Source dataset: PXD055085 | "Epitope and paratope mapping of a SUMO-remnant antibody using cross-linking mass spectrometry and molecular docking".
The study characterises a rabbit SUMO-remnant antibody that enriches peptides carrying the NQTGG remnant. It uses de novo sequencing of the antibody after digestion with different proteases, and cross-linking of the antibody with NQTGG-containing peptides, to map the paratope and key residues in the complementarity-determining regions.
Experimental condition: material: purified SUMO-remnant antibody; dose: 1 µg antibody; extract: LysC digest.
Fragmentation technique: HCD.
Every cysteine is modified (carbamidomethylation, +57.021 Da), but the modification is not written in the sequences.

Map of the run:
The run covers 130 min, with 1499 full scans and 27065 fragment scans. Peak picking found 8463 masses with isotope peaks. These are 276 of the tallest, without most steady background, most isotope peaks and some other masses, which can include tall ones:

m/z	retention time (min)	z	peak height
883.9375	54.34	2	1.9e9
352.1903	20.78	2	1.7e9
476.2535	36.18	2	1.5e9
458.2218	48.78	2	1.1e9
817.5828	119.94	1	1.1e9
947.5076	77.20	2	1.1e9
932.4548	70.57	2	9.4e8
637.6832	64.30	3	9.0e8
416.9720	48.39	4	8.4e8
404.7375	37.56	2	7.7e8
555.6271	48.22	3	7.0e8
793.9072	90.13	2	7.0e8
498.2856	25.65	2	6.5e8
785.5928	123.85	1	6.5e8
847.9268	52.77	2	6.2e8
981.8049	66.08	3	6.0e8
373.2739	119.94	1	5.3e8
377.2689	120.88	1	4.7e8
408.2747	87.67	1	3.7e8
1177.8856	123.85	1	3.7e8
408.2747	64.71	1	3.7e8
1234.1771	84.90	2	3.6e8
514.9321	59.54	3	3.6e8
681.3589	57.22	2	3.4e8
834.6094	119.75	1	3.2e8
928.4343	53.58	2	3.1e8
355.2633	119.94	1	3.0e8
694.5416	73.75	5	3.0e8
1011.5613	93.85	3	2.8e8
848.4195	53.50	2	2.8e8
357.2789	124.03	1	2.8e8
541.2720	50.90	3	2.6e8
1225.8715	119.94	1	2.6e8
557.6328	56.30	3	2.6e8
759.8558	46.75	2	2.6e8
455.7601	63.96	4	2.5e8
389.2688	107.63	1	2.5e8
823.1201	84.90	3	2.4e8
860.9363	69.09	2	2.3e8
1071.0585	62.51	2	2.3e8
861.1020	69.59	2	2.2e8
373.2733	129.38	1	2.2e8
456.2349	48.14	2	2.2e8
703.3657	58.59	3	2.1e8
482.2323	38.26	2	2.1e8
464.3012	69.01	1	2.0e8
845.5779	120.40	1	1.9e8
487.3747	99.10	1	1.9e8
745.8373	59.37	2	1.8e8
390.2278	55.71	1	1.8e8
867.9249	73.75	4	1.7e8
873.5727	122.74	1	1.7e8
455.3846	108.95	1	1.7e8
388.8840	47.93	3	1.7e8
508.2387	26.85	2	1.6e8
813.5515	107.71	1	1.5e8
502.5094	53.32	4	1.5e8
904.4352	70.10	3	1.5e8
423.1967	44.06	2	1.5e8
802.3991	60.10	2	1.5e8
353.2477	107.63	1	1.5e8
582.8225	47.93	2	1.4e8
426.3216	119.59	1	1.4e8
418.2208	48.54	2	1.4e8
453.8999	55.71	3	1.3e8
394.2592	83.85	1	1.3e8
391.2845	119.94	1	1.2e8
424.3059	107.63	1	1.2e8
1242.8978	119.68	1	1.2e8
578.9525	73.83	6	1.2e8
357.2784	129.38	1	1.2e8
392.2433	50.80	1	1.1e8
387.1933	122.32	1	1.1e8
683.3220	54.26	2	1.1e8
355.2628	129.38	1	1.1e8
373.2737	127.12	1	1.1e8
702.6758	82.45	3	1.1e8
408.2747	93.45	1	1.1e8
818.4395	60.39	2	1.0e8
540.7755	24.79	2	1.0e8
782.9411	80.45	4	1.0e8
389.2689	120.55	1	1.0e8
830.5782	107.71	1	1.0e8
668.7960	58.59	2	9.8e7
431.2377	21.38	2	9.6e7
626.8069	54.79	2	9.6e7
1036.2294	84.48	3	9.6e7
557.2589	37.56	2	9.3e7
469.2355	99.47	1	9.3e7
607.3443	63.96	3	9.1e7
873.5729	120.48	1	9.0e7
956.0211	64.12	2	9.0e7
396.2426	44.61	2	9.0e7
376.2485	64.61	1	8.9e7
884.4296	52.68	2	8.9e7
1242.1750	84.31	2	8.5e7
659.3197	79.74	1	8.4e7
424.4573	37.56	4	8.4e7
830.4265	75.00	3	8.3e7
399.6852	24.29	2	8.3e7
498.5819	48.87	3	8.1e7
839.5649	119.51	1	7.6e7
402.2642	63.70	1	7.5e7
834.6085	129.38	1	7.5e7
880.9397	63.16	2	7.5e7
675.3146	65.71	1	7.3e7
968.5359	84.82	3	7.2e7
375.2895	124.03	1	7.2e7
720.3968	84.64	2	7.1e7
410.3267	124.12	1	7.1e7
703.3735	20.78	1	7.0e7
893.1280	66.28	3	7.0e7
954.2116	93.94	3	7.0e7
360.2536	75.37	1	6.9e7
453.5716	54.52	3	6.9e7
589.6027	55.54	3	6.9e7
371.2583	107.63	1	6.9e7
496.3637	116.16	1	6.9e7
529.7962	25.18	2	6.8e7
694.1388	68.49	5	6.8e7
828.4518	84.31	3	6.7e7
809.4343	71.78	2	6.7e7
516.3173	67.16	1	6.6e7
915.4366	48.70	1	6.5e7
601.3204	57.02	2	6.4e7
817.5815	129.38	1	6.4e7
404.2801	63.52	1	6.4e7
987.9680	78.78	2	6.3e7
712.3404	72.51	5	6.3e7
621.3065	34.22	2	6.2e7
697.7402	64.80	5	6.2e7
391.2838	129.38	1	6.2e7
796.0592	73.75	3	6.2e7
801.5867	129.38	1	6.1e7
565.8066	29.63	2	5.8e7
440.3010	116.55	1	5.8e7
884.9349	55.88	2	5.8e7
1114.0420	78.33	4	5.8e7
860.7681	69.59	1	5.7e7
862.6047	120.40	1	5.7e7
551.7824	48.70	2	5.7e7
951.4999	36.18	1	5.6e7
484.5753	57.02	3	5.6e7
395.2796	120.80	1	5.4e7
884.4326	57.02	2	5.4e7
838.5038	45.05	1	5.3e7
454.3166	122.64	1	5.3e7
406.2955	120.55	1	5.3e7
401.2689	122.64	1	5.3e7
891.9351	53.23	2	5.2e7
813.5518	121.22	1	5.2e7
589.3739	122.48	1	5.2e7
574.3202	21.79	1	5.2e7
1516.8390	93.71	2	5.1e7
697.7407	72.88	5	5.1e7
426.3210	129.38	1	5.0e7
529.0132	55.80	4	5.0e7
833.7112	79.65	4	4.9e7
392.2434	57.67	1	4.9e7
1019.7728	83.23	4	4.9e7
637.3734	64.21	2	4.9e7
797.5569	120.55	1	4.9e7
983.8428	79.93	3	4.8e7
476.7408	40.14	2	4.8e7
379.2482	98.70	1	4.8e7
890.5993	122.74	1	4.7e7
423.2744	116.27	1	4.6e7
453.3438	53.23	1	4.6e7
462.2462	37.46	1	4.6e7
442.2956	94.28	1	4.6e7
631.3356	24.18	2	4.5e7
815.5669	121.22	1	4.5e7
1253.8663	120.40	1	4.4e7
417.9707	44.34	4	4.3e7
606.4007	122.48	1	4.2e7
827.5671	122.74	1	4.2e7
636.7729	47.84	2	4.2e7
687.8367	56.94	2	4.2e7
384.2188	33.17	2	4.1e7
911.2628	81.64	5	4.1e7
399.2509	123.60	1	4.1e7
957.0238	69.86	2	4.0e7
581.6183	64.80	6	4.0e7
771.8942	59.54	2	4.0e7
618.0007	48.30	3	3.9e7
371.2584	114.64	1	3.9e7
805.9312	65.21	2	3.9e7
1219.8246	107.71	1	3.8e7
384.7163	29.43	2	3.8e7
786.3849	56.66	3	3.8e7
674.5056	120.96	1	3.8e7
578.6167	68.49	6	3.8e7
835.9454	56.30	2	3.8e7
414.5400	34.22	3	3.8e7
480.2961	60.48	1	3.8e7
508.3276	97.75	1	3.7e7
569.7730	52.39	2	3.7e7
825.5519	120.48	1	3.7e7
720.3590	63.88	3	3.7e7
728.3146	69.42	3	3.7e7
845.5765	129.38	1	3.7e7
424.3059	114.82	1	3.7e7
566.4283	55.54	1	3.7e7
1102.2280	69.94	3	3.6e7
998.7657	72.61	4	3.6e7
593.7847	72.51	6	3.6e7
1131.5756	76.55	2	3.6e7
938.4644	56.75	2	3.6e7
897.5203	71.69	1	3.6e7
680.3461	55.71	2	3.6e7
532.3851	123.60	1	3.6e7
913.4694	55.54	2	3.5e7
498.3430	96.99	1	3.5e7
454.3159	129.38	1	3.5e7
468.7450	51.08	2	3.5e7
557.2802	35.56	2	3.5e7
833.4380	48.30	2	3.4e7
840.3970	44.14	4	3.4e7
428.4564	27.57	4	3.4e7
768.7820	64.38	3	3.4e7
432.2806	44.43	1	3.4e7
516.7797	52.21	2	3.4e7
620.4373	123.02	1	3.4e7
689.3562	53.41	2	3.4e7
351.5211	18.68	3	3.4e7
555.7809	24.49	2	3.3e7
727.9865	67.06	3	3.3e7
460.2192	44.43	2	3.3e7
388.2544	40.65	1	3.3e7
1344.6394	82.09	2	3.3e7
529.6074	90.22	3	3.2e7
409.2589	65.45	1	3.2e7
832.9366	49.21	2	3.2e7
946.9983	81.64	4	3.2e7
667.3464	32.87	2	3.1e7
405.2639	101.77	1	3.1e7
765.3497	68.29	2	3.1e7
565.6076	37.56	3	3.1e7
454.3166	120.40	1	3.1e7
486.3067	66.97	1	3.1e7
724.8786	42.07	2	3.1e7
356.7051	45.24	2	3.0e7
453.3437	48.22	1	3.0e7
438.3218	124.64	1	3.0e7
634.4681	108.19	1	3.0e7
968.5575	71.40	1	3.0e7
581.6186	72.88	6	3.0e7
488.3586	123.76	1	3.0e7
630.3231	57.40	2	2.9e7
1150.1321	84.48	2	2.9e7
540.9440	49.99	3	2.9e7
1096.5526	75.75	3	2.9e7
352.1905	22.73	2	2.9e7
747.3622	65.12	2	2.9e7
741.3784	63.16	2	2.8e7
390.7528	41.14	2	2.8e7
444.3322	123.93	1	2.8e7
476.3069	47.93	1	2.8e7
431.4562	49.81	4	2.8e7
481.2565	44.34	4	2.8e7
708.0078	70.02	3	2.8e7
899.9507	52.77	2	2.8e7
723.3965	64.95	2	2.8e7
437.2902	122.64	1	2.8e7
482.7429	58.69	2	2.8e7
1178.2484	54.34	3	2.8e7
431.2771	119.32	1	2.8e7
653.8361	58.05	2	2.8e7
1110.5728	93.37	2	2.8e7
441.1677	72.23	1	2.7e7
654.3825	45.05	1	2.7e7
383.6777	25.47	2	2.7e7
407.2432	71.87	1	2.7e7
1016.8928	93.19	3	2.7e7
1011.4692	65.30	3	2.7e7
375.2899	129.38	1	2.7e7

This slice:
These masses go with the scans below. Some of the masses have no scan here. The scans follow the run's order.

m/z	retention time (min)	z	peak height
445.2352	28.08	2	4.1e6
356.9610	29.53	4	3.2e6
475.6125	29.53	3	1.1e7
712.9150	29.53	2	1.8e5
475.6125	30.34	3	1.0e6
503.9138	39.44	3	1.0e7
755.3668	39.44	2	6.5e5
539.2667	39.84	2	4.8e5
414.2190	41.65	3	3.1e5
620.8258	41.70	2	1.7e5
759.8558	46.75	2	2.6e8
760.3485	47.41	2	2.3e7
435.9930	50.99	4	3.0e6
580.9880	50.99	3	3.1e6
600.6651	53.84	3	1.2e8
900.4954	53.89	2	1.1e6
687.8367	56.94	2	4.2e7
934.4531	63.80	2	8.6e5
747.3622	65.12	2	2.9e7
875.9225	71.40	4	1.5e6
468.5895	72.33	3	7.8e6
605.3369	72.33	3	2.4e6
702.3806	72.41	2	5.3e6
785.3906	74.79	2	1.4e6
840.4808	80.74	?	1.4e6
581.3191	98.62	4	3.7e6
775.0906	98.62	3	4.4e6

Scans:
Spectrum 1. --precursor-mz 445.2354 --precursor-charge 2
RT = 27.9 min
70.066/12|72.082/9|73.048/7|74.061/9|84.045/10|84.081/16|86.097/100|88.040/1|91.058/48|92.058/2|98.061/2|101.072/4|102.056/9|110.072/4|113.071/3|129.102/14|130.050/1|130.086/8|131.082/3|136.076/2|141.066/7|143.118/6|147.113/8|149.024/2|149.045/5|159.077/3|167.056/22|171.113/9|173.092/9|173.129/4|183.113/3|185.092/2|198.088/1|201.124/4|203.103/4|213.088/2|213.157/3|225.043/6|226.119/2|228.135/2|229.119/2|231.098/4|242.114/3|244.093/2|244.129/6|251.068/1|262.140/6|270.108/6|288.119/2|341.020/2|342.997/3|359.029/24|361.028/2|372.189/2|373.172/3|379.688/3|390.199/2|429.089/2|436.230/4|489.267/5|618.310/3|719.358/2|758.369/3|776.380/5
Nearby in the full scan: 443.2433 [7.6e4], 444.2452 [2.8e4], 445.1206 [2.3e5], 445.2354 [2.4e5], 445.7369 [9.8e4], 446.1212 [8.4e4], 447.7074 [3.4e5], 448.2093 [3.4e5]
Fragment matches:
147.113	y_1 +K
262.140	y_2 +D
390.199	y_3 +Q
489.267	y_4 +V
618.310	y_5 +E
719.358	y_6 +T
776.380	y_7 +G
171.113	b_2 +LG
129.102	y_1-18
130.086	y_1-17
244.129	y_2-18
372.189	y_3-18
373.172	y_3-17
758.369	y_7-18
379.688	y_7-18^2
143.118	a_2
436.230	precursor-18^2
270.108	int(GTE-18)
288.119	int(GTE)
72.082	V immonium
74.061	T immonium
84.045	E-18 immonium
84.081	K-17 immonium
86.097	L/I immonium
88.040	D immonium
101.072	Q immonium
102.056	E immonium
First choice: LGTEVQDK
Match probability: 99%

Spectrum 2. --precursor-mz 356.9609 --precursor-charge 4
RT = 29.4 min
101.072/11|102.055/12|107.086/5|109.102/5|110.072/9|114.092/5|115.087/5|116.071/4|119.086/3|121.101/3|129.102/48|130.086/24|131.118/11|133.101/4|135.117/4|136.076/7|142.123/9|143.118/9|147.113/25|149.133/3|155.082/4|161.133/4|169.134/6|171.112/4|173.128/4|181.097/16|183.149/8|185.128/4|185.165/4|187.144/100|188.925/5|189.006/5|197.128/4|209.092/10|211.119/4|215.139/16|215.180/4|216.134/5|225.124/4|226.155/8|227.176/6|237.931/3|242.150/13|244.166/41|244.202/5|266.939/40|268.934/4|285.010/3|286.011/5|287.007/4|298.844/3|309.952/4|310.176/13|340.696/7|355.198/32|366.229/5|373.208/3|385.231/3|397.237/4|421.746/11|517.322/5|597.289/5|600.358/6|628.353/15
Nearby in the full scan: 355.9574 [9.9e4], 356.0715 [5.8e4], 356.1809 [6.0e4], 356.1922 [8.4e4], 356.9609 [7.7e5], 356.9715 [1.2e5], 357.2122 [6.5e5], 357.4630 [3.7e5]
Fragment matches:
147.113	y_1 +K
244.166	y_2 +P
373.208	y_3 +E
215.139	b_2 +TI
421.746	b_8^2
129.102	y_1-18
130.086	y_1-17
226.155	y_2-18
355.198	y_3-18
197.128	b_2-18
242.150	b_5-18^2
187.144	a_2
216.134	int(SK)
101.072	Q immonium
102.055	E immonium
First choice: TISKARGQPLEPK
Match probability: 90%

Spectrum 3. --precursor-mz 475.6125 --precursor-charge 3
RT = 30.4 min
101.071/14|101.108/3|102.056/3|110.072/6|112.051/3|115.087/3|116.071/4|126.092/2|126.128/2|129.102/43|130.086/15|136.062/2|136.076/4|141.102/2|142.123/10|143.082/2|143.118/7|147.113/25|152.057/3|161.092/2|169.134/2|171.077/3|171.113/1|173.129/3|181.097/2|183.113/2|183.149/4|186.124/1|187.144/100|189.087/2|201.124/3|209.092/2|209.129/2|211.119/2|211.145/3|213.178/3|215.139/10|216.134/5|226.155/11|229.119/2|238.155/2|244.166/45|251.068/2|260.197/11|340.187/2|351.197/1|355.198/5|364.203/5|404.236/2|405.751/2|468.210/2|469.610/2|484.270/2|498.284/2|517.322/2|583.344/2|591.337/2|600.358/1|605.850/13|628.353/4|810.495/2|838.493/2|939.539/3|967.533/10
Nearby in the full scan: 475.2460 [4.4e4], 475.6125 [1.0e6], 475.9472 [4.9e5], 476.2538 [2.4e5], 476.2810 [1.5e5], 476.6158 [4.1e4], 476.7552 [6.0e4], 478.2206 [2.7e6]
Same neutral mass as scan 2, at another charge. Shared peaks include scan 2's b_2, y_1 and y_2.
Fragment matches:
147.113	y_1 +K
244.166	y_2 +P
583.344	y_5 +PLE
498.284	y_9^2
605.850	y_11^2 +SK
404.236	y_11^3
215.139	b_2 +TI
939.539	b_9
591.337	b_11^2 +LE
129.102	y_1-18
130.086	y_1-17
226.155	y_2-18
355.198	y_3-18
187.144	a_2
469.610	precursor-18^3
173.129	int(IS-28)
183.113	int(IS-18)
183.149	int(PL-28)
201.124	int(IS)
211.145	int(PL)
216.134	int(SK)
340.187	int(PLE)
101.071	Q immonium
101.108	K immonium
102.056	E immonium
First choice: TISKARGQPLEPK
Match probability: 99%

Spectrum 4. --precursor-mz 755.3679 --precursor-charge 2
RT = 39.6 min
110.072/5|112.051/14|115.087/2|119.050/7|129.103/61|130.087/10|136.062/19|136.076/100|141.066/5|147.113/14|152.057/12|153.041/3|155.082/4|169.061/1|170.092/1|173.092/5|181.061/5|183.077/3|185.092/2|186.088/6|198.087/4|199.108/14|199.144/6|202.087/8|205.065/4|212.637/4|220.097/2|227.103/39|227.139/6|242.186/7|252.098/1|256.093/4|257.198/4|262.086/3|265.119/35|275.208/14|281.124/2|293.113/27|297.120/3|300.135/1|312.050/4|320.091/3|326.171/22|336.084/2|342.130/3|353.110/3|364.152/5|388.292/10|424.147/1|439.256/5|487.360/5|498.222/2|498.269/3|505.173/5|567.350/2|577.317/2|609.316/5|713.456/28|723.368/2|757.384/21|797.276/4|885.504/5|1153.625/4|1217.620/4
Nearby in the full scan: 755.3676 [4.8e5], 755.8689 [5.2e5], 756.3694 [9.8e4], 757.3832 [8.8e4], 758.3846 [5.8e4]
Fragment matches:
147.113	y_1 +K
275.208	y_2 +K
388.292	y_3 +L
487.360	y_4 +V
713.456	y_6 +PE
885.504	y_8 +GD
1217.620	y_11 +ANM[Oxidation]
609.316	y_11^2
293.113	b_2 +YE
364.152	b_3 +A
797.276	b_7
129.103	y_1-18
130.087	y_1-17
257.198	y_2-18
1153.625	y_11-64
577.317	y_11-64^2
265.119	a_2
723.368	precursor-64^2
186.088	int(AN)
199.108	int(PE-28)
205.065	int(M[Oxidation]G)
227.103	int(PE)
242.186	int(LK)
262.086	int(NM[Oxidation])
320.091	int(M[Oxidation]GD)
326.171	int(PEV)
342.130	int(DPE)
439.256	int(PEVL)
567.350	int(PEVLK)
136.076	Y immonium
First choice: YEANM[Oxidation]GDPEVLKK
Match probability: 99%

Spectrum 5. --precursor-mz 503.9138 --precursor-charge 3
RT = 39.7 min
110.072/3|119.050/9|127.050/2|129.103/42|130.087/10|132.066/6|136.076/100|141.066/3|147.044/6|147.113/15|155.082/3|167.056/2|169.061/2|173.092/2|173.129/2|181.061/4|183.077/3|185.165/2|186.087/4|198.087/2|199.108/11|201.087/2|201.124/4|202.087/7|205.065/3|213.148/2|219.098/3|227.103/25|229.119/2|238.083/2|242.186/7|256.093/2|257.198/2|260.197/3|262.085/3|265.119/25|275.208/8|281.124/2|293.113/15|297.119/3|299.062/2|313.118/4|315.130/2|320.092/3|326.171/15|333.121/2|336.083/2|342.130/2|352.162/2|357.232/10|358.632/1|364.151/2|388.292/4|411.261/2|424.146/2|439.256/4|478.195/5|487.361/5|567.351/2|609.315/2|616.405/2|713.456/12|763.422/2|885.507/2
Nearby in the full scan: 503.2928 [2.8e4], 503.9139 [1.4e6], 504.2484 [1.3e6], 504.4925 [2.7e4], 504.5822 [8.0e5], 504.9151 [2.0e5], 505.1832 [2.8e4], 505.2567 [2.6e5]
Same neutral mass as scan 4, at another charge and at about the same time. Recurring here: scan 4's b_3, y_1, y_2, y_3, y_4, y_6, y_8 and y_11^2.
Fragment matches:
147.113	y_1 +K
275.208	y_2 +K
388.292	y_3 +L
487.361	y_4 +V
616.405	y_5 +E
713.456	y_6 +P
357.232	y_6^2
885.507	y_8 +GD
609.315	y_11^2 +ANM[Oxidation]
293.113	b_2 +YE
364.151	b_3 +A
478.195	b_4 +N
129.103	y_1-18
130.087	y_1-17
257.198	y_2-18
265.119	a_2
173.092	int(EA-28)
183.077	int(EA-18)
186.087	int(AN)
199.108	int(PE-28)
201.087	int(EA)
201.124	int(EV-28)
205.065	int(M[Oxidation]G)
227.103	int(PE)
229.119	int(EV)
242.186	int(LK)
262.085	int(NM[Oxidation])
297.119	int(EAN-18)
315.130	int(EAN)
320.092	int(M[Oxidation]GD)
326.171	int(PEV)
333.121	int(ANM[Oxidation])
342.130	int(DPE)
439.256	int(PEVL)
567.351	int(PEVLK)
136.076	Y immonium
First choice: YEANM[Oxidation]GDPEVLKK
Match probability: 99%

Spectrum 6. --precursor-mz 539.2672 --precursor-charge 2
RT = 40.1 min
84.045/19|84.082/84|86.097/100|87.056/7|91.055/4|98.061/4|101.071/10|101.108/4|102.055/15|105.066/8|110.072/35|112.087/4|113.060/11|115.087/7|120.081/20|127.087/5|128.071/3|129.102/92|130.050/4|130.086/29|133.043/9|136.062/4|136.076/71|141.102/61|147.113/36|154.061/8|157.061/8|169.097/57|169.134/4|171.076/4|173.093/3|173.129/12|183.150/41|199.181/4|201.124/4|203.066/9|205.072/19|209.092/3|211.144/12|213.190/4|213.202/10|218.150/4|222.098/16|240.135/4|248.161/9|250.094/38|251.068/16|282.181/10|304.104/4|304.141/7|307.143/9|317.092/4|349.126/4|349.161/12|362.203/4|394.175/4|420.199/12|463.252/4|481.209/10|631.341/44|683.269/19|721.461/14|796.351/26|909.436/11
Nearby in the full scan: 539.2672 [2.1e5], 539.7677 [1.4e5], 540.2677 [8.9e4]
Fragment matches:
147.113	y_1 +K
307.143	y_2 +C
394.175	y_3 +S
481.209	y_4 +S
683.269	y_6 +SD
796.351	y_7 +L
909.436	y_8 +I
169.097	b_2 +AP
282.181	b_3 +I
129.102	y_1-18
130.086	y_1-17
141.102	a_2
84.082	K-17 immonium
86.097	L/I immonium
101.108	K immonium
133.043	C(cam) immonium
First choice: APILSDSSCK
Match probability: 90%

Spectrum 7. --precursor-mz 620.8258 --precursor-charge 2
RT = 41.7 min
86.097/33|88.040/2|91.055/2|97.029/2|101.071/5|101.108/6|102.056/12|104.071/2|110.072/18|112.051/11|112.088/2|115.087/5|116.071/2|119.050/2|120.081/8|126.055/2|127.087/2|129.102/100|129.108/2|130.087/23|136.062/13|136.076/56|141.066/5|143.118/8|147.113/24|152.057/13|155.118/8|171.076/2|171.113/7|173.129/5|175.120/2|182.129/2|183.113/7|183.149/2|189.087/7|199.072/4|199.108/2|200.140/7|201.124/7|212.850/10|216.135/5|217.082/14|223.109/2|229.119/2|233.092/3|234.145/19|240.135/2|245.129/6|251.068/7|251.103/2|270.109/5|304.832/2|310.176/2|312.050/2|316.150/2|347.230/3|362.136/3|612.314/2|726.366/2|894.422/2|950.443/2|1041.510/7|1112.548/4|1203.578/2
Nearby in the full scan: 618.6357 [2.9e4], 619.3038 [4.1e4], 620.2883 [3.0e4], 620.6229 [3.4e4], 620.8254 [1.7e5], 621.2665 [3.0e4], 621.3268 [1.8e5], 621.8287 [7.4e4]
Fragment matches:
147.113	y_1 +K
234.145	y_2 +S
347.230	y_3 +I
726.366	y_6 +YSE
1041.510	y_9 +SEV
1112.548	y_10 +A
200.140	b_2 +KA
894.422	b_8
129.102	y_1-18
130.087	y_1-17
216.135	y_2-18
182.129	b_2-18
183.113	b_2-17
101.108	a_1
612.314	precursor-17^2
316.150	int(SEV)
86.097	L/I immonium
102.056	E immonium
136.076	Y immonium
First choice: KASEVYSEISK
Match probability: 99%

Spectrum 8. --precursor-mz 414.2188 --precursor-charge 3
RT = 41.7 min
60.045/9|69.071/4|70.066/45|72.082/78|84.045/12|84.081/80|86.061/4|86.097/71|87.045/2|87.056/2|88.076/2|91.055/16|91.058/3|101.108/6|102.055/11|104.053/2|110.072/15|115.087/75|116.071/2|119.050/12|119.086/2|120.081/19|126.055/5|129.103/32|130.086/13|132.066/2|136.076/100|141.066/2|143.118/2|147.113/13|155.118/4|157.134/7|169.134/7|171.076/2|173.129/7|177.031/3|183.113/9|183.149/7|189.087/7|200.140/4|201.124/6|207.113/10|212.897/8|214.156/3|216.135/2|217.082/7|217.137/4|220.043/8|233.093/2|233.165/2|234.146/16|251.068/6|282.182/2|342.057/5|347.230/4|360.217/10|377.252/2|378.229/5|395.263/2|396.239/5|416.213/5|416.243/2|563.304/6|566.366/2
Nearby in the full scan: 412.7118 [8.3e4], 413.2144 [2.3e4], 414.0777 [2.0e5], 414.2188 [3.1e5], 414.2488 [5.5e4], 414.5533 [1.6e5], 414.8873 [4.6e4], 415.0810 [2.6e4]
Same neutral mass as scan 7, in a different charge state and at about the same time. Recurring here: scan 7's b_2, y_1, y_2 and y_3.
Fragment matches:
147.113	y_1 +K
234.146	y_2 +S
347.230	y_3 +I
563.304	y_5 +SE
200.140	b_2 +KA
416.213	b_4 +SE
129.103	y_1-18
130.086	y_1-17
216.135	y_2-18
183.113	b_2-17
101.108	a_1
60.045	S immonium
72.082	V immonium
84.045	E-18 immonium
84.081	K-17 immonium
86.097	L/I immonium
102.055	E immonium
136.076	Y immonium
First choice: KASEVYSEISK
Match probability: 98%

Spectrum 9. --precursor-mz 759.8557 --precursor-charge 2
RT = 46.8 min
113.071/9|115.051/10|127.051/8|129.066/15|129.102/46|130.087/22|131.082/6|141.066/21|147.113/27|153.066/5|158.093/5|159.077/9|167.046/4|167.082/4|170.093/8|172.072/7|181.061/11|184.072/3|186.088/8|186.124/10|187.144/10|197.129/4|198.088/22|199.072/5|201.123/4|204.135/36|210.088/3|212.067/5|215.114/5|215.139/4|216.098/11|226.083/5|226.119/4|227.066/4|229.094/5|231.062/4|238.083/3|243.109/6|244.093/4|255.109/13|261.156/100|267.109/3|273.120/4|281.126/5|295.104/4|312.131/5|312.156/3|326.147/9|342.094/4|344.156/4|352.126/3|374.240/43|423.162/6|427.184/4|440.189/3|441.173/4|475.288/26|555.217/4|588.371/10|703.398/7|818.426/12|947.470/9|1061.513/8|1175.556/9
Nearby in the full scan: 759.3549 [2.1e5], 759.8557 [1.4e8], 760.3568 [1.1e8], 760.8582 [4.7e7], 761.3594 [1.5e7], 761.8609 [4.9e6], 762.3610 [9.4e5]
Fragment matches:
147.113	y_1 +K
204.135	y_2 +G
261.156	y_3 +G
374.240	y_4 +L
475.288	y_5 +T
588.371	y_6 +L
703.398	y_7 +D
818.426	y_8 +D
947.470	y_9 +E
1061.513	y_10 +N
1175.556	y_11 +N
129.066	b_2 +AG
186.088	b_3 +G
243.109	b_4 +G
344.156	b_5 +T
129.102	y_1-18
130.087	y_1-17
186.124	y_2-18
326.147	b_5-18
440.189	b_6-18
441.173	b_6-17
555.217	b_7-17
158.093	a_3
215.114	a_4
115.051	int(GG)
131.082	int(GT-28)
141.066	int(GT-18)
159.077	int(GT)
172.072	int(GGG)
187.144	int(LT-28)
197.129	int(LT-18)
198.088	int(TN-18)
215.139	int(LT)
216.098	int(TN)
226.083	int(NE-18)
229.094	int(NN)
231.062	int(DD)
244.093	int(NE)
255.109	int(GTN-18)
273.120	int(GTN)
First choice: AGGGTNNEDDLTLGGK
Match probability: 99%

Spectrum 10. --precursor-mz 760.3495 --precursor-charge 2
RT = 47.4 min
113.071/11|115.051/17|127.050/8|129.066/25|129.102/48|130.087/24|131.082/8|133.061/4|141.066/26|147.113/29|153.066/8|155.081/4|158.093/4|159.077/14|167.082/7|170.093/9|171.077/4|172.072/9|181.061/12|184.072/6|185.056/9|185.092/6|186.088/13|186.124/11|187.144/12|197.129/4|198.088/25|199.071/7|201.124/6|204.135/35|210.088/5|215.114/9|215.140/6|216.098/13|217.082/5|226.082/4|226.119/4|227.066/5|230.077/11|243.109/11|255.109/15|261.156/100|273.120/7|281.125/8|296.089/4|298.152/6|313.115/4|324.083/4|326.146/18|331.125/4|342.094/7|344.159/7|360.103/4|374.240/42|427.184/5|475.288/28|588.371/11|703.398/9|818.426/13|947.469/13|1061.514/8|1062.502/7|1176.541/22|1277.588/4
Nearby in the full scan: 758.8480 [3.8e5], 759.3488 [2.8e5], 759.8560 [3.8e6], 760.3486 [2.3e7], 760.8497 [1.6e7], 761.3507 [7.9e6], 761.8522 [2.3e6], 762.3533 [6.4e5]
Relative to scan 9, this peptide measures about 0.99 Da heavier. Shared peaks include scan 9's y_3, y_4, y_5, y_6, y_7, y_8, y_9 and y_10. Moved by the same mass: that scan's y_11 to 1176.541.
Fragment matches:
147.113	y_1 +K
204.135	y_2 +G
261.156	y_3 +G
374.240	y_4 +L
475.288	y_5 +T
588.371	y_6 +L
703.398	y_7 +D
818.426	y_8 +D
947.469	y_9 +E
1061.514	y_10 +N
1176.541	y_11 +N[Deamidated]
1277.588	y_12 +T
129.066	b_2 +AG
186.088	b_3 +G
243.109	b_4 +G
344.159	b_5 +T
129.102	y_1-18
130.087	y_1-17
186.124	y_2-18
326.146	b_5-18
158.093	a_3
215.114	a_4
115.051	int(GG)
131.082	int(GT-28)
141.066	int(GT-18)
159.077	int(GT)
172.072	int(GGG)
187.144	int(LT-28)
197.129	int(LT-18)
198.088	int(GGT-18)
199.071	int(TN[Deamidated]-18)
215.140	int(LT)
216.098	int(GGT)
217.082	int(TN[Deamidated])
230.077	int(N[Deamidated]N)
273.120	int(GGGT)
313.115	int(TN[Deamidated]N-18)
331.125	int(TN[Deamidated]N)
342.094	int(EDD-18)
360.103	int(EDD)
First choice: AGGGTN[Deamidated]NEDDLTLGGK
Match probability: 55%
Other candidates: AGGGTNN[Deamidated]EDDLTLGGK 45%
These differ only in where the modification sits.

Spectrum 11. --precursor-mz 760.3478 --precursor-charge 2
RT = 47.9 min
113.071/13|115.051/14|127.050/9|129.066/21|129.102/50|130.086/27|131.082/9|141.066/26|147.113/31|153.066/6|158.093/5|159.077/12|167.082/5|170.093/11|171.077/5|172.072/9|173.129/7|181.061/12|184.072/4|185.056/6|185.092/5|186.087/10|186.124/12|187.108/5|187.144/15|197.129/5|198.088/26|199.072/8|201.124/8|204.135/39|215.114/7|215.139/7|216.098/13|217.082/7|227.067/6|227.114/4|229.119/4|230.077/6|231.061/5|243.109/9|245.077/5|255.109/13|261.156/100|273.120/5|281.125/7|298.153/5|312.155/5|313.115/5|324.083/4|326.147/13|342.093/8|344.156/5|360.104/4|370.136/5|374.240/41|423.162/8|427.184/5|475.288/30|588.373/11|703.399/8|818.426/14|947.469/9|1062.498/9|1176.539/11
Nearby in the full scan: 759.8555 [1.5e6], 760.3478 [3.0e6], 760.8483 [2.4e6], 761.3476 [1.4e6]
Against scan 9, the neutral mass is about 0.98 Da heavier. Recurring here: that scan's y_2, y_3, y_4, y_5, y_6, y_7, y_8 and y_9. Shifted by that mass: that scan's y_10 to 1062.498, y_11 to 1176.539.
Fragment matches:
147.113	y_1 +K
204.135	y_2 +G
261.156	y_3 +G
374.240	y_4 +L
475.288	y_5 +T
588.373	y_6 +L
703.399	y_7 +D
818.426	y_8 +D
947.469	y_9 +E
1062.498	y_10 +N[Deamidated]
1176.539	y_11 +N
129.066	b_2 +AG
186.087	b_3 +G
243.109	b_4 +G
344.156	b_5 +T
129.102	y_1-18
130.086	y_1-17
186.124	y_2-18
187.108	y_2-17
326.147	b_5-18
158.093	a_3
215.114	a_4
115.051	int(GG)
131.082	int(GT-28)
141.066	int(GT-18)
159.077	int(GT)
172.072	int(GGG)
187.144	int(LT-28)
197.129	int(LT-18)
198.088	int(TN-18)
201.124	int(DL-28)
215.139	int(LT)
216.098	int(TN)
217.082	int(N[Deamidated]E-28)
227.067	int(N[Deamidated]E-18)
229.119	int(DL)
230.077	int(NN[Deamidated])
231.061	int(DD)
245.077	int(N[Deamidated]E)
255.109	int(GTN-18)
273.120	int(GTN)
342.093	int(N[Deamidated]ED-18)
360.104	int(N[Deamidated]ED)
First choice: AGGGTNN[Deamidated]EDDLTLGGK
Match probability: 95%

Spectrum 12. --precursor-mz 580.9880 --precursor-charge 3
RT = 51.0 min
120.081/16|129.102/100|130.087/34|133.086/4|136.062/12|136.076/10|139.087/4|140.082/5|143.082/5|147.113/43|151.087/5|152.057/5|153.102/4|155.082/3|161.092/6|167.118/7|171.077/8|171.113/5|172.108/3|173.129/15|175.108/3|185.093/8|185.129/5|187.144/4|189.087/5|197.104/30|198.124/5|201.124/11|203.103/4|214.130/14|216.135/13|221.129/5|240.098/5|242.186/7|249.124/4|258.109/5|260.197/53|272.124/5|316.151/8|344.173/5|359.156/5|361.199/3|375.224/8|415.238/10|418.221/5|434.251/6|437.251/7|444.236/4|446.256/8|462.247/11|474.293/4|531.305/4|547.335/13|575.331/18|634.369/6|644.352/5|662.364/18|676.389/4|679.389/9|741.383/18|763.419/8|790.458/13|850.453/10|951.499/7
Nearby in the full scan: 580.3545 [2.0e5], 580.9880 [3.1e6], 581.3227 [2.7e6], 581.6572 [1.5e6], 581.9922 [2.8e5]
Fragment matches:
147.113	y_1 +K
260.197	y_2 +L
375.224	y_3 +D
474.293	y_4 +V
676.389	y_6 +TT
763.419	y_7 +S
850.453	y_8 +S
951.499	y_9 +T
214.130	b_2 +GR
361.199	b_3 +F
462.247	b_4 +T
575.331	b_5 +I
662.364	b_6 +S
790.458	b_7 +K
446.256	b_8^2 +T
741.383	b_14^2
129.102	y_1-18
130.087	y_1-17
242.186	y_2-18
197.104	b_2-17
344.173	b_3-17
444.236	b_4-18
644.352	b_6-18
437.251	b_8-18^2
434.251	a_4
547.335	a_5
634.369	a_6
161.092	int(TS-28)
171.077	int(TS-18)
173.129	int(IS-28)
175.108	int(TT-28)
185.093	int(TT-18)
189.087	int(TS)
198.124	int(SK-18)
201.124	int(IS)
203.103	int(TT)
216.135	int(SK)
221.129	int(FT-28)
249.124	int(FT)
316.151	int(TVD)
120.081	F immonium
First choice: GRFTISKTSSTTVDLK
Match probability: 99%

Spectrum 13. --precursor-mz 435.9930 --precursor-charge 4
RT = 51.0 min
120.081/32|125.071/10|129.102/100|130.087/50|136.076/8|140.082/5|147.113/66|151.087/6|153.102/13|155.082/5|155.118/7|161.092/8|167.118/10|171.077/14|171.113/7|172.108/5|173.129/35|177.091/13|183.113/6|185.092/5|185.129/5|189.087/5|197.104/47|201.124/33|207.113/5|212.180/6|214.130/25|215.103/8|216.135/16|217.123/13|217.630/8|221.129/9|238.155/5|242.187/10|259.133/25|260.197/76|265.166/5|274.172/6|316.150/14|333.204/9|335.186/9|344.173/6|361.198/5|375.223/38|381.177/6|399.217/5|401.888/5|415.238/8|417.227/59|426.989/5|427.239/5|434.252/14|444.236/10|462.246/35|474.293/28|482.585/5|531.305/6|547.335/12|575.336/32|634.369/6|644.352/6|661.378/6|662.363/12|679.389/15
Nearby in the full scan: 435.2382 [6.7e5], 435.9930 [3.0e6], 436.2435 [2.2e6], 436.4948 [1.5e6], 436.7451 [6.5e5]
The same neutral mass as scan 12, in a different charge state and at about the same time. Shared peaks include that scan's b_3, b_4, b_5, b_6, y_1, y_2, y_3 and y_4.
Fragment matches:
147.113	y_1 +K
260.197	y_2 +L
375.223	y_3 +D
474.293	y_4 +V
427.239	y_12^3
214.130	b_2 +GR
361.198	b_3 +F
462.246	b_4 +T
575.336	b_5 +I
662.363	b_6 +S
129.102	y_1-18
130.087	y_1-17
242.187	y_2-18
197.104	b_2-17
344.173	b_3-17
444.236	b_4-18
644.352	b_6-18
333.204	a_3
434.252	a_4
547.335	a_5
634.369	a_6
161.092	int(TS-28)
171.077	int(TS-18)
173.129	int(IS-28)
183.113	int(IS-18)
189.087	int(TS)
201.124	int(IS)
215.103	int(VD)
216.135	int(SK)
316.150	int(TVD)
120.081	F immonium
First choice: GRFTISKTSSTTVDLK
Match probability: 99%

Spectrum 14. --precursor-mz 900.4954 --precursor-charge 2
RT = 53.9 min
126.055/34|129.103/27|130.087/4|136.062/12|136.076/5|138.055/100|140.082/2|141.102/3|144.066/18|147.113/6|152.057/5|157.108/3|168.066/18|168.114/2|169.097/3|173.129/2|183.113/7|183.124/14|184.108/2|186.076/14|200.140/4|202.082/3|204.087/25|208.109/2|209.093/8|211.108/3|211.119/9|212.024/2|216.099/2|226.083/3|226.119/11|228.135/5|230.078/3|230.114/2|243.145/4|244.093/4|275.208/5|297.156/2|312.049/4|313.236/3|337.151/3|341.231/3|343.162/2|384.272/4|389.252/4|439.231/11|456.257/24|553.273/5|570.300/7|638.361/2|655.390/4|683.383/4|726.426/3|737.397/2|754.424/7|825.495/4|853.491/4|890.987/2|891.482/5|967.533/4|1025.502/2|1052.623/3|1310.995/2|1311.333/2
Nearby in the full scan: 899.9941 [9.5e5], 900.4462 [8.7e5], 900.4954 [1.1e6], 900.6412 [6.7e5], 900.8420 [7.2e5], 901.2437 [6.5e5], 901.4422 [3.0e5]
Fragment matches:
147.113	y_1 +K
275.208	y_2 +K
389.252	y_3 +N
341.231	b_3 +RAI
456.257	b_4 +D
570.300	b_5 +N
683.383	b_6 +L
754.424	b_7 +A
853.491	b_8 +V
967.533	b_9 +N
129.103	y_1-18
130.087	y_1-17
211.119	b_2-17
439.231	b_4-17
553.273	b_5-17
737.397	b_7-17
313.236	a_3
655.390	a_6
726.426	a_7
825.495	a_8
890.987	precursor-18^2
891.482	precursor-17^2
343.162	int(IDN)
First choice: RAIDNLAVNLSNENKK as its M+1 isotope
Match probability: 99%

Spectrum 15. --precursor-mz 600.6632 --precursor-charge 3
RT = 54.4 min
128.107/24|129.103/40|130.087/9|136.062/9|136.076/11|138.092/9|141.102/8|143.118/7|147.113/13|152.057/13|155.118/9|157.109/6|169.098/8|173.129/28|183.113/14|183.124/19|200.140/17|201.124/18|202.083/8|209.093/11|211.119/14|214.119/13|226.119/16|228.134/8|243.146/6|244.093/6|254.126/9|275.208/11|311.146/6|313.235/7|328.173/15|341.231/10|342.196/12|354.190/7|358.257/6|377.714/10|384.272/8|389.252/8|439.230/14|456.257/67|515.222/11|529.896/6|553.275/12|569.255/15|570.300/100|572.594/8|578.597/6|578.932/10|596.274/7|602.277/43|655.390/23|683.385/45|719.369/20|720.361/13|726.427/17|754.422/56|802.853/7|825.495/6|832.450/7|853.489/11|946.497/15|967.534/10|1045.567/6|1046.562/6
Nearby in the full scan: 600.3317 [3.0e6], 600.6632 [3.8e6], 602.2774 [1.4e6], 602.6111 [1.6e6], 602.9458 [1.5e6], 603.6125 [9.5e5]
Fragment matches:
147.113	y_1 +K
275.208	y_2 +K
389.252	y_3 +N
719.369	y_6 +SNE
832.450	y_7 +L
946.497	y_8 +N
1045.567	y_9 +V
341.231	b_3 +RAI
456.257	b_4 +D
570.300	b_5 +N
683.385	b_6 +L
342.196	b_6^2
754.422	b_7 +A
377.714	b_7^2
853.489	b_8 +V
967.534	b_9 +N
129.103	y_1-18
130.087	y_1-17
211.119	b_2-17
439.230	b_4-17
553.275	b_5-17
313.235	a_3
655.390	a_6
726.427	a_7
825.495	a_8
173.129	int(LS-28)
183.113	int(LS-18)
200.140	int(NL-28)
201.124	int(LS)
202.083	int(SN)
214.119	int(VN)
228.134	int(NL)
243.146	int(NK)
244.093	int(NE)
1046.562	y_9 M+1
First choice: RAIDNLAVNLSNENKK as its M+1 isotope
Match probability: 99%

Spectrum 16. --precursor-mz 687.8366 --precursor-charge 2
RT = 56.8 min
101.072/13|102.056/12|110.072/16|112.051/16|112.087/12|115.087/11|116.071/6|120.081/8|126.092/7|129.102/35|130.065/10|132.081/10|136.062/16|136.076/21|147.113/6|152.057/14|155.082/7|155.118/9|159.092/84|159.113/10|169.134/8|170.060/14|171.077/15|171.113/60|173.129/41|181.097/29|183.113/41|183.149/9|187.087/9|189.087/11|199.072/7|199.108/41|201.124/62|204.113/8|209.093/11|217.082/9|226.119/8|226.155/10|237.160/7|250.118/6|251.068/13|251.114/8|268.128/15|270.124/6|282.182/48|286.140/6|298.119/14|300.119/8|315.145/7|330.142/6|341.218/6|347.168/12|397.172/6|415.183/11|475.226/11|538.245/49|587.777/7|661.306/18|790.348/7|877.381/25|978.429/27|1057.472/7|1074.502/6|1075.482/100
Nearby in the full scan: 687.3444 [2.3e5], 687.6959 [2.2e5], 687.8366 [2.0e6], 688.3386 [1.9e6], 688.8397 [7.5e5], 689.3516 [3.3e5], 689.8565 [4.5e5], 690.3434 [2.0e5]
Fragment matches:
347.168	y_3 +RGD
475.226	y_4 +Q
661.306	y_5 +W
790.348	y_6 +E
877.381	y_7 +S
978.429	y_8 +T
1075.482	y_9 +P
538.245	y_9^2
587.777	y_10^2 +V
201.124	b_2 +LS
330.142	y_3-17
1057.472	y_9-18
183.113	b_2-18
282.182	b_3-18
173.129	a_2
171.077	int(TS-18)
171.113	int(PT-28)
181.097	int(PT-18)
189.087	int(TS)
199.072	int(SE-18)
199.108	int(PT)
217.082	int(SE)
268.128	int(PTS-18)
286.140	int(PTS)
315.145	int(WQ)
415.183	int(PTSE)
101.072	Q immonium
102.056	E immonium
112.087	R-17 immonium
159.092	W immonium
First choice: LSVPTSEWQRGD
Match probability: 99%

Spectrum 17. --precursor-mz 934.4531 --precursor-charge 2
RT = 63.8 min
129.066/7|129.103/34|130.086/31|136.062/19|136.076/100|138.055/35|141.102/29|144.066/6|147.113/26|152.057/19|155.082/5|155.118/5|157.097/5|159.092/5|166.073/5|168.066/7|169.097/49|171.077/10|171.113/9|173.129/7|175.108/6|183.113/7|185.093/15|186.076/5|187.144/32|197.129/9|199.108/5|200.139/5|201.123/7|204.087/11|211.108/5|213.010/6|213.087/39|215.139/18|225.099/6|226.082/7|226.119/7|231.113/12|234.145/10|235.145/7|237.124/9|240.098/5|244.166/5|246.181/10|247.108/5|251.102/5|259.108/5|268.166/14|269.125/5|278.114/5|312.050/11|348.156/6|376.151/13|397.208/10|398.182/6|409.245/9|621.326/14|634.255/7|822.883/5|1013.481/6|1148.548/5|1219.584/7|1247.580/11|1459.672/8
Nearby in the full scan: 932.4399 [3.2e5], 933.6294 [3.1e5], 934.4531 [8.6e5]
Fragment matches:
147.113	y_1 +K
246.181	y_2 +V
409.245	y_3 +Y
621.326	y_5 +PD
259.108	b_2 +[Gln->pyro-Glu]-QF
1013.481	b_8
1247.580	b_10 +YA
1459.672	b_12 +PD
129.103	y_1-18
130.086	y_1-17
398.182	b_3-17
231.113	a_2
1219.584	a_10
376.151	int(PDY)
136.076	Y immonium
First choice: [Gln->pyro-Glu]-QFRENLNQYAPDYVK
Match probability: 90%

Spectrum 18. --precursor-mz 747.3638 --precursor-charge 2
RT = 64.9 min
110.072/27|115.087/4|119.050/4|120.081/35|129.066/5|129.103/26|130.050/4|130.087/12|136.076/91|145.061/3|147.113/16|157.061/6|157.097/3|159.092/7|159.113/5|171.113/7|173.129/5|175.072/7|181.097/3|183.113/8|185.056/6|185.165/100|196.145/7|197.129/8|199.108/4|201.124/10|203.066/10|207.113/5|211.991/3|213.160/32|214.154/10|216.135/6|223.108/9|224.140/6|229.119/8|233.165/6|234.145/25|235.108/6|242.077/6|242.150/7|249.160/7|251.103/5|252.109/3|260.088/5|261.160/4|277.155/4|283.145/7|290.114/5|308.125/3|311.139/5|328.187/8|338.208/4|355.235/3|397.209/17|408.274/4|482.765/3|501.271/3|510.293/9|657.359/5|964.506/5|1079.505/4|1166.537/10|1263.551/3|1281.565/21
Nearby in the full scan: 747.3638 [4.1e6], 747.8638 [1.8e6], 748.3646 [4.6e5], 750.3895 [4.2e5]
Fragment matches:
147.113	y_1 +K
234.145	y_2 +S
397.209	y_3 +Y
510.293	y_4 +L
657.359	y_5 +F
1079.505	y_9
1166.537	y_10 +S
1281.565	y_11 +D
213.160	b_2 +VL
328.187	b_3 +D
129.103	y_1-18
130.087	y_1-17
216.135	y_2-18
1263.551	y_11-18
185.165	a_2
145.061	int(GS)
175.072	int(DS-28)
185.056	int(DS-18)
201.124	int(LD-28)
203.066	int(DS)
223.108	int(SY-28)
229.119	int(LD)
233.165	int(FL-28)
242.077	int(SDG-18)
249.160	int(LY-28)
251.103	int(SY)
260.088	int(SDG)
261.160	int(FL)
277.155	int(LY)
283.145	int(YF-28)
290.114	int(GSY-18)
308.125	int(GSY)
311.139	int(YF)
120.081	F immonium
136.076	Y immonium
First choice: VLDSDGSYFLYSK
Match probability: 80%
Other candidates: VLDSDGSYFIYSK 15%
These differ only by I and L, which have the same mass.

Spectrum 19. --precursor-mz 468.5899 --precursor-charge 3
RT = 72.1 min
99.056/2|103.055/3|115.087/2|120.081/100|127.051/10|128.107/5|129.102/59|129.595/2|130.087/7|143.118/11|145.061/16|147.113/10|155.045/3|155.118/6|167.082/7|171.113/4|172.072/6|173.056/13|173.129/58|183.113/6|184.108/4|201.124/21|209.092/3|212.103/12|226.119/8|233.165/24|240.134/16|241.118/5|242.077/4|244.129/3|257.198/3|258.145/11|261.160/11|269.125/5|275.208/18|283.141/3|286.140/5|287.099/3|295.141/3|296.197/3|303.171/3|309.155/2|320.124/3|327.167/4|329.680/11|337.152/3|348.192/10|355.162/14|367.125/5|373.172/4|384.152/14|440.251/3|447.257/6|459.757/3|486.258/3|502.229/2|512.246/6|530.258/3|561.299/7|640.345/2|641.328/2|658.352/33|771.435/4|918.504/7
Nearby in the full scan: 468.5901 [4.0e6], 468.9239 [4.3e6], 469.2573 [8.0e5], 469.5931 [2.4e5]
Fragment matches:
147.113	y_1 +K
275.208	y_2 +K
447.257	y_4 +GD
561.299	y_5 +N
658.352	y_6 +P
329.680	y_6^2
771.435	y_7 +L
918.504	y_8 +F
459.757	y_8^2
173.056	b_2 +N[Deamidated]G
286.140	b_3 +L
373.172	b_4 +S
486.258	b_5 +I
129.102	y_1-18
130.087	y_1-17
257.198	y_2-18
129.595	y_2-17^2
640.345	y_6-18
641.328	y_6-17
155.045	b_2-18
355.162	b_4-18
145.061	a_2
258.145	a_3
143.118	int(GL-28)
171.113	int(GL)
172.072	int(NG)
173.129	int(LS-28)
183.113	int(LS-18)
184.108	int(PN-28)
201.124	int(LS)
212.103	int(PN)
233.165	int(IF-28)
244.129	int(DK)
261.160	int(IF)
269.125	int(PNG)
287.099	int(NGD)
348.192	int(SIF)
384.152	int(PNGD)
512.246	int(PNGDK)
120.081	F immonium
First choice: N[Deamidated]GLSIFLPNGDKK
Match probability: 98%

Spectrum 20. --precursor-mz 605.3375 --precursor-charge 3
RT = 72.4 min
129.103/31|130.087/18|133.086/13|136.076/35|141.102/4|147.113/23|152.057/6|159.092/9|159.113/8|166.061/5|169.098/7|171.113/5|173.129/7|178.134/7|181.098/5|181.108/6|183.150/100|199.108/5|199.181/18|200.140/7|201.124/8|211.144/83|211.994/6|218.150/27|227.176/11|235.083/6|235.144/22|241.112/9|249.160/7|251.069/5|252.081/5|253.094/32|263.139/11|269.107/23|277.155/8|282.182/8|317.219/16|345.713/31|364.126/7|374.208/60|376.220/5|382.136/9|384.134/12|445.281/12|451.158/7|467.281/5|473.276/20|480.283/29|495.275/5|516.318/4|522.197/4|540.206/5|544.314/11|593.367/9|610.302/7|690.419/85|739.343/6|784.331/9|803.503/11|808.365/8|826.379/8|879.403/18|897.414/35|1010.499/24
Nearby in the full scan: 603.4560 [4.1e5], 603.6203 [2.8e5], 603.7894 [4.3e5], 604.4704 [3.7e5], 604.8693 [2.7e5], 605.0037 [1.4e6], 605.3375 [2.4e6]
Fragment matches:
147.113	y_1 +K
218.150	y_2 +A
317.219	y_3 +V
159.113	y_3^2
480.283	y_4 +Y
593.367	y_5 +I
690.419	y_6 +P
345.713	y_6^2
803.503	y_7 +I
227.176	b_2 +IL
495.275	b_4 +MH
610.302	b_5 +D
739.343	b_6 +E
826.379	b_7 +S
897.414	b_8 +A
1010.499	b_9 +I
129.103	y_1-18
130.087	y_1-17
200.140	y_2-18
201.124	y_2-17
808.365	b_7-18
879.403	b_8-18
199.181	a_2
467.281	a_4
171.113	int(VA)
183.150	int(IP-28)
211.144	int(IP)
235.144	int(YV-28)
241.112	int(MH-28)
249.160	int(IY-28)
253.094	int(HD)
263.139	int(YV)
269.107	int(MH)
277.155	int(IY)
364.126	int(HDE-18)
374.208	int(PIY)
382.136	int(HDE)
384.134	int(MHD)
473.276	int(PIYV)
544.314	int(PIYVA)
136.076	Y immonium
First choice: ILMHDESAIIPIYVAK as its M+1 isotope
Match probability: 99%

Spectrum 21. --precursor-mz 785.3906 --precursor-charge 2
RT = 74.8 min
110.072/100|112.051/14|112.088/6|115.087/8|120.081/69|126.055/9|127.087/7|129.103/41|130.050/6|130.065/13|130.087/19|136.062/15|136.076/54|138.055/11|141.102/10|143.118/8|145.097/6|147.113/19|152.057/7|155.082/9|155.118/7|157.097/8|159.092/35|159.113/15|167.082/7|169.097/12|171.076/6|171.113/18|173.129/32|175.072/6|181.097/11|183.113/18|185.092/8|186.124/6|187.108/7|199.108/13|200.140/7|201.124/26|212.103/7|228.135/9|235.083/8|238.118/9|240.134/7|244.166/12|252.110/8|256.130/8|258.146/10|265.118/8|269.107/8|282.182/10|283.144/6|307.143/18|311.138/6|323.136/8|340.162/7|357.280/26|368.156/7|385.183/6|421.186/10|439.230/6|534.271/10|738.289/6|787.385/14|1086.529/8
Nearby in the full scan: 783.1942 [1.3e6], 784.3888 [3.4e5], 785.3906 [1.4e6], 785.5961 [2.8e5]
Fragment matches:
147.113	y_1 +K
307.143	y_2 +C
421.186	y_3 +N
534.271	y_4 +L
1086.529	y_8
157.097	b_2 +VG
385.183	b_4 +NN
130.087	y_1-17
368.156	b_4-17
129.103	a_2
120.081	F immonium
136.076	Y immonium
First choice: VGNNVEYFLLNCK
Match probability: 99%

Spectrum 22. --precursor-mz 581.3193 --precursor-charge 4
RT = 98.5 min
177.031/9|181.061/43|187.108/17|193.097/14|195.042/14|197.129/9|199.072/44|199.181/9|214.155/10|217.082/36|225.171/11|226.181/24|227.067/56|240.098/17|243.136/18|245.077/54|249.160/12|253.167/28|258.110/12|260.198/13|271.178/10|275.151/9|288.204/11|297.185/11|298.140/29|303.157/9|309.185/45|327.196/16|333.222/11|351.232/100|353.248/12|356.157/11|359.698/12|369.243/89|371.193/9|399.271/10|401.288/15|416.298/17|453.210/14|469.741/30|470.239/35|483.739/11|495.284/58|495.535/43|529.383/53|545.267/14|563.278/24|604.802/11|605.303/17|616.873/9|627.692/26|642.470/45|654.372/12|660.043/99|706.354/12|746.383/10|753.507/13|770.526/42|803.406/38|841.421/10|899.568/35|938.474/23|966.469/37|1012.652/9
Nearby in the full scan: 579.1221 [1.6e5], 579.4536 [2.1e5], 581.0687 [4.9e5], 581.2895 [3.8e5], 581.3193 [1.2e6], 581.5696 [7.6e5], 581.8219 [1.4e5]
Fragment matches:
260.198	y_2 +LK
416.298	y_3 +R
529.383	y_4 +L
642.470	y_5 +L
770.526	y_6 +Q
899.568	y_7 +E
1012.652	y_8 +L
616.873	y_10^2 +GY
627.692	y_15^3
660.043	y_16^3 +P
495.284	y_16^4
245.077	b_2 +ED
545.267	b_9^2
399.271	y_3-17
753.507	y_6-17
227.067	b_2-18
217.082	a_2
371.193	int(LEQ)
470.239	int(PSER)
746.383	int(PSERYL)
495.535	y_16^4 M+1
First choice: EDVPSERYLGYLEQLLRLK as its M+1 isotope
Match probability: 99%

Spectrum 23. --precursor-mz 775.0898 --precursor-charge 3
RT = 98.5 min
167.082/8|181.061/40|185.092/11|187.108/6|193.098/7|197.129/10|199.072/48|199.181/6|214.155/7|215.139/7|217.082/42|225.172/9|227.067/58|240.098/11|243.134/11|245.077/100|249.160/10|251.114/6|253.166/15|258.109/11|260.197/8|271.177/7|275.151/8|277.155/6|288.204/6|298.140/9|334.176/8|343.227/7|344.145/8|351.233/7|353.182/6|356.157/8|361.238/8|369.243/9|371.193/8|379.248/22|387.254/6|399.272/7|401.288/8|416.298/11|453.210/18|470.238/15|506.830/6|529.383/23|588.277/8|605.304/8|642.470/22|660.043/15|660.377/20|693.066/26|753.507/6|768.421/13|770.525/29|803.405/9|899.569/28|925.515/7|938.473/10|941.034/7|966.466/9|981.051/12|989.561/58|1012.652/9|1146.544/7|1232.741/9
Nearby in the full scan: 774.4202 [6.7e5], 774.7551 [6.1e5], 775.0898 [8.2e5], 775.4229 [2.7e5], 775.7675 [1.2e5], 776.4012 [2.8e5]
Fragment matches:
260.197	y_2 +LK
416.298	y_3 +R
529.383	y_4 +L
642.470	y_5 +L
770.525	y_6 +Q
899.569	y_7 +E
1012.652	y_8 +L
506.830	y_8^2
1232.741	y_10 +GY
941.034	y_15^2
989.561	y_16^2 +P
660.043	y_16^3
693.066	y_17^3 +V
245.077	b_2 +ED
344.145	b_3 +V
1146.544	b_10
399.272	y_3-17
981.051	y_16-17^2
227.067	b_2-18
217.082	a_2
768.421	precursor-18^3
167.082	int(PS-18)
185.092	int(PS)
197.129	int(VP)
215.139	int(LE-28)
240.098	int(EQ-18)
243.134	int(LE)
249.160	int(YL-28)
258.109	int(EQ)
277.155	int(YL)
334.176	int(YLG)
353.182	int(LEQ-18)
371.193	int(LEQ)
470.238	int(PSER)
660.377	y_16^3 M+1
First choice: EDVPSERYLGYLEQLLRLK as its M+2 isotope
Match probability: 99%

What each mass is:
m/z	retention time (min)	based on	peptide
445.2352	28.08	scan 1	LGTEVQDK
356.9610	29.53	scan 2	TISKARGQPLEPK
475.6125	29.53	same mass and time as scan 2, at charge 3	TISKARGQPLEPK
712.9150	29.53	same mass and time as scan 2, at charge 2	TISKARGQPLEPK
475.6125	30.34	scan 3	TISKARGQPLEPK
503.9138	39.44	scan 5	YEANM[Oxidation]GDPEVLKK
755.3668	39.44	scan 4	YEANM[Oxidation]GDPEVLKK
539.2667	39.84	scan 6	APILSDSSCK
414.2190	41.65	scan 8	KASEVYSEISK
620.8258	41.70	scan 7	KASEVYSEISK
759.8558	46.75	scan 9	AGGGTNNEDDLTLGGK
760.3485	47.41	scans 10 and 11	AGGGTNN[Deamidated]EDDLTLGGK
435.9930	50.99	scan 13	GRFTISKTSSTTVDLK
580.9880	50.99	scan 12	GRFTISKTSSTTVDLK
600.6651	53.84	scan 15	RAIDNLAVNLSNENKK as its M+1 isotope
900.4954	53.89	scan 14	RAIDNLAVNLSNENKK as its M+1 isotope
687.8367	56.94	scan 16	LSVPTSEWQRGD
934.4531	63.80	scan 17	[Gln->pyro-Glu]-QFRENLNQYAPDYVK
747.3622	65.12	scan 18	VLDSDGSYFLYSK (I or L uncertain)
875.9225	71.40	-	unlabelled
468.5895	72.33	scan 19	N[Deamidated]GLSIFLPNGDKK
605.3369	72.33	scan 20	ILMHDESAIIPIYVAK as its M+1 isotope
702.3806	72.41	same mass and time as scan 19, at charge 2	N[Deamidated]GLSIFLPNGDKK
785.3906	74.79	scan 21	VGNNVEYFLLNCK
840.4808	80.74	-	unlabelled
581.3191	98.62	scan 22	EDVPSERYLGYLEQLLRLK as its M+1 isotope
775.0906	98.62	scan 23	EDVPSERYLGYLEQLLRLK as its M+2 isotope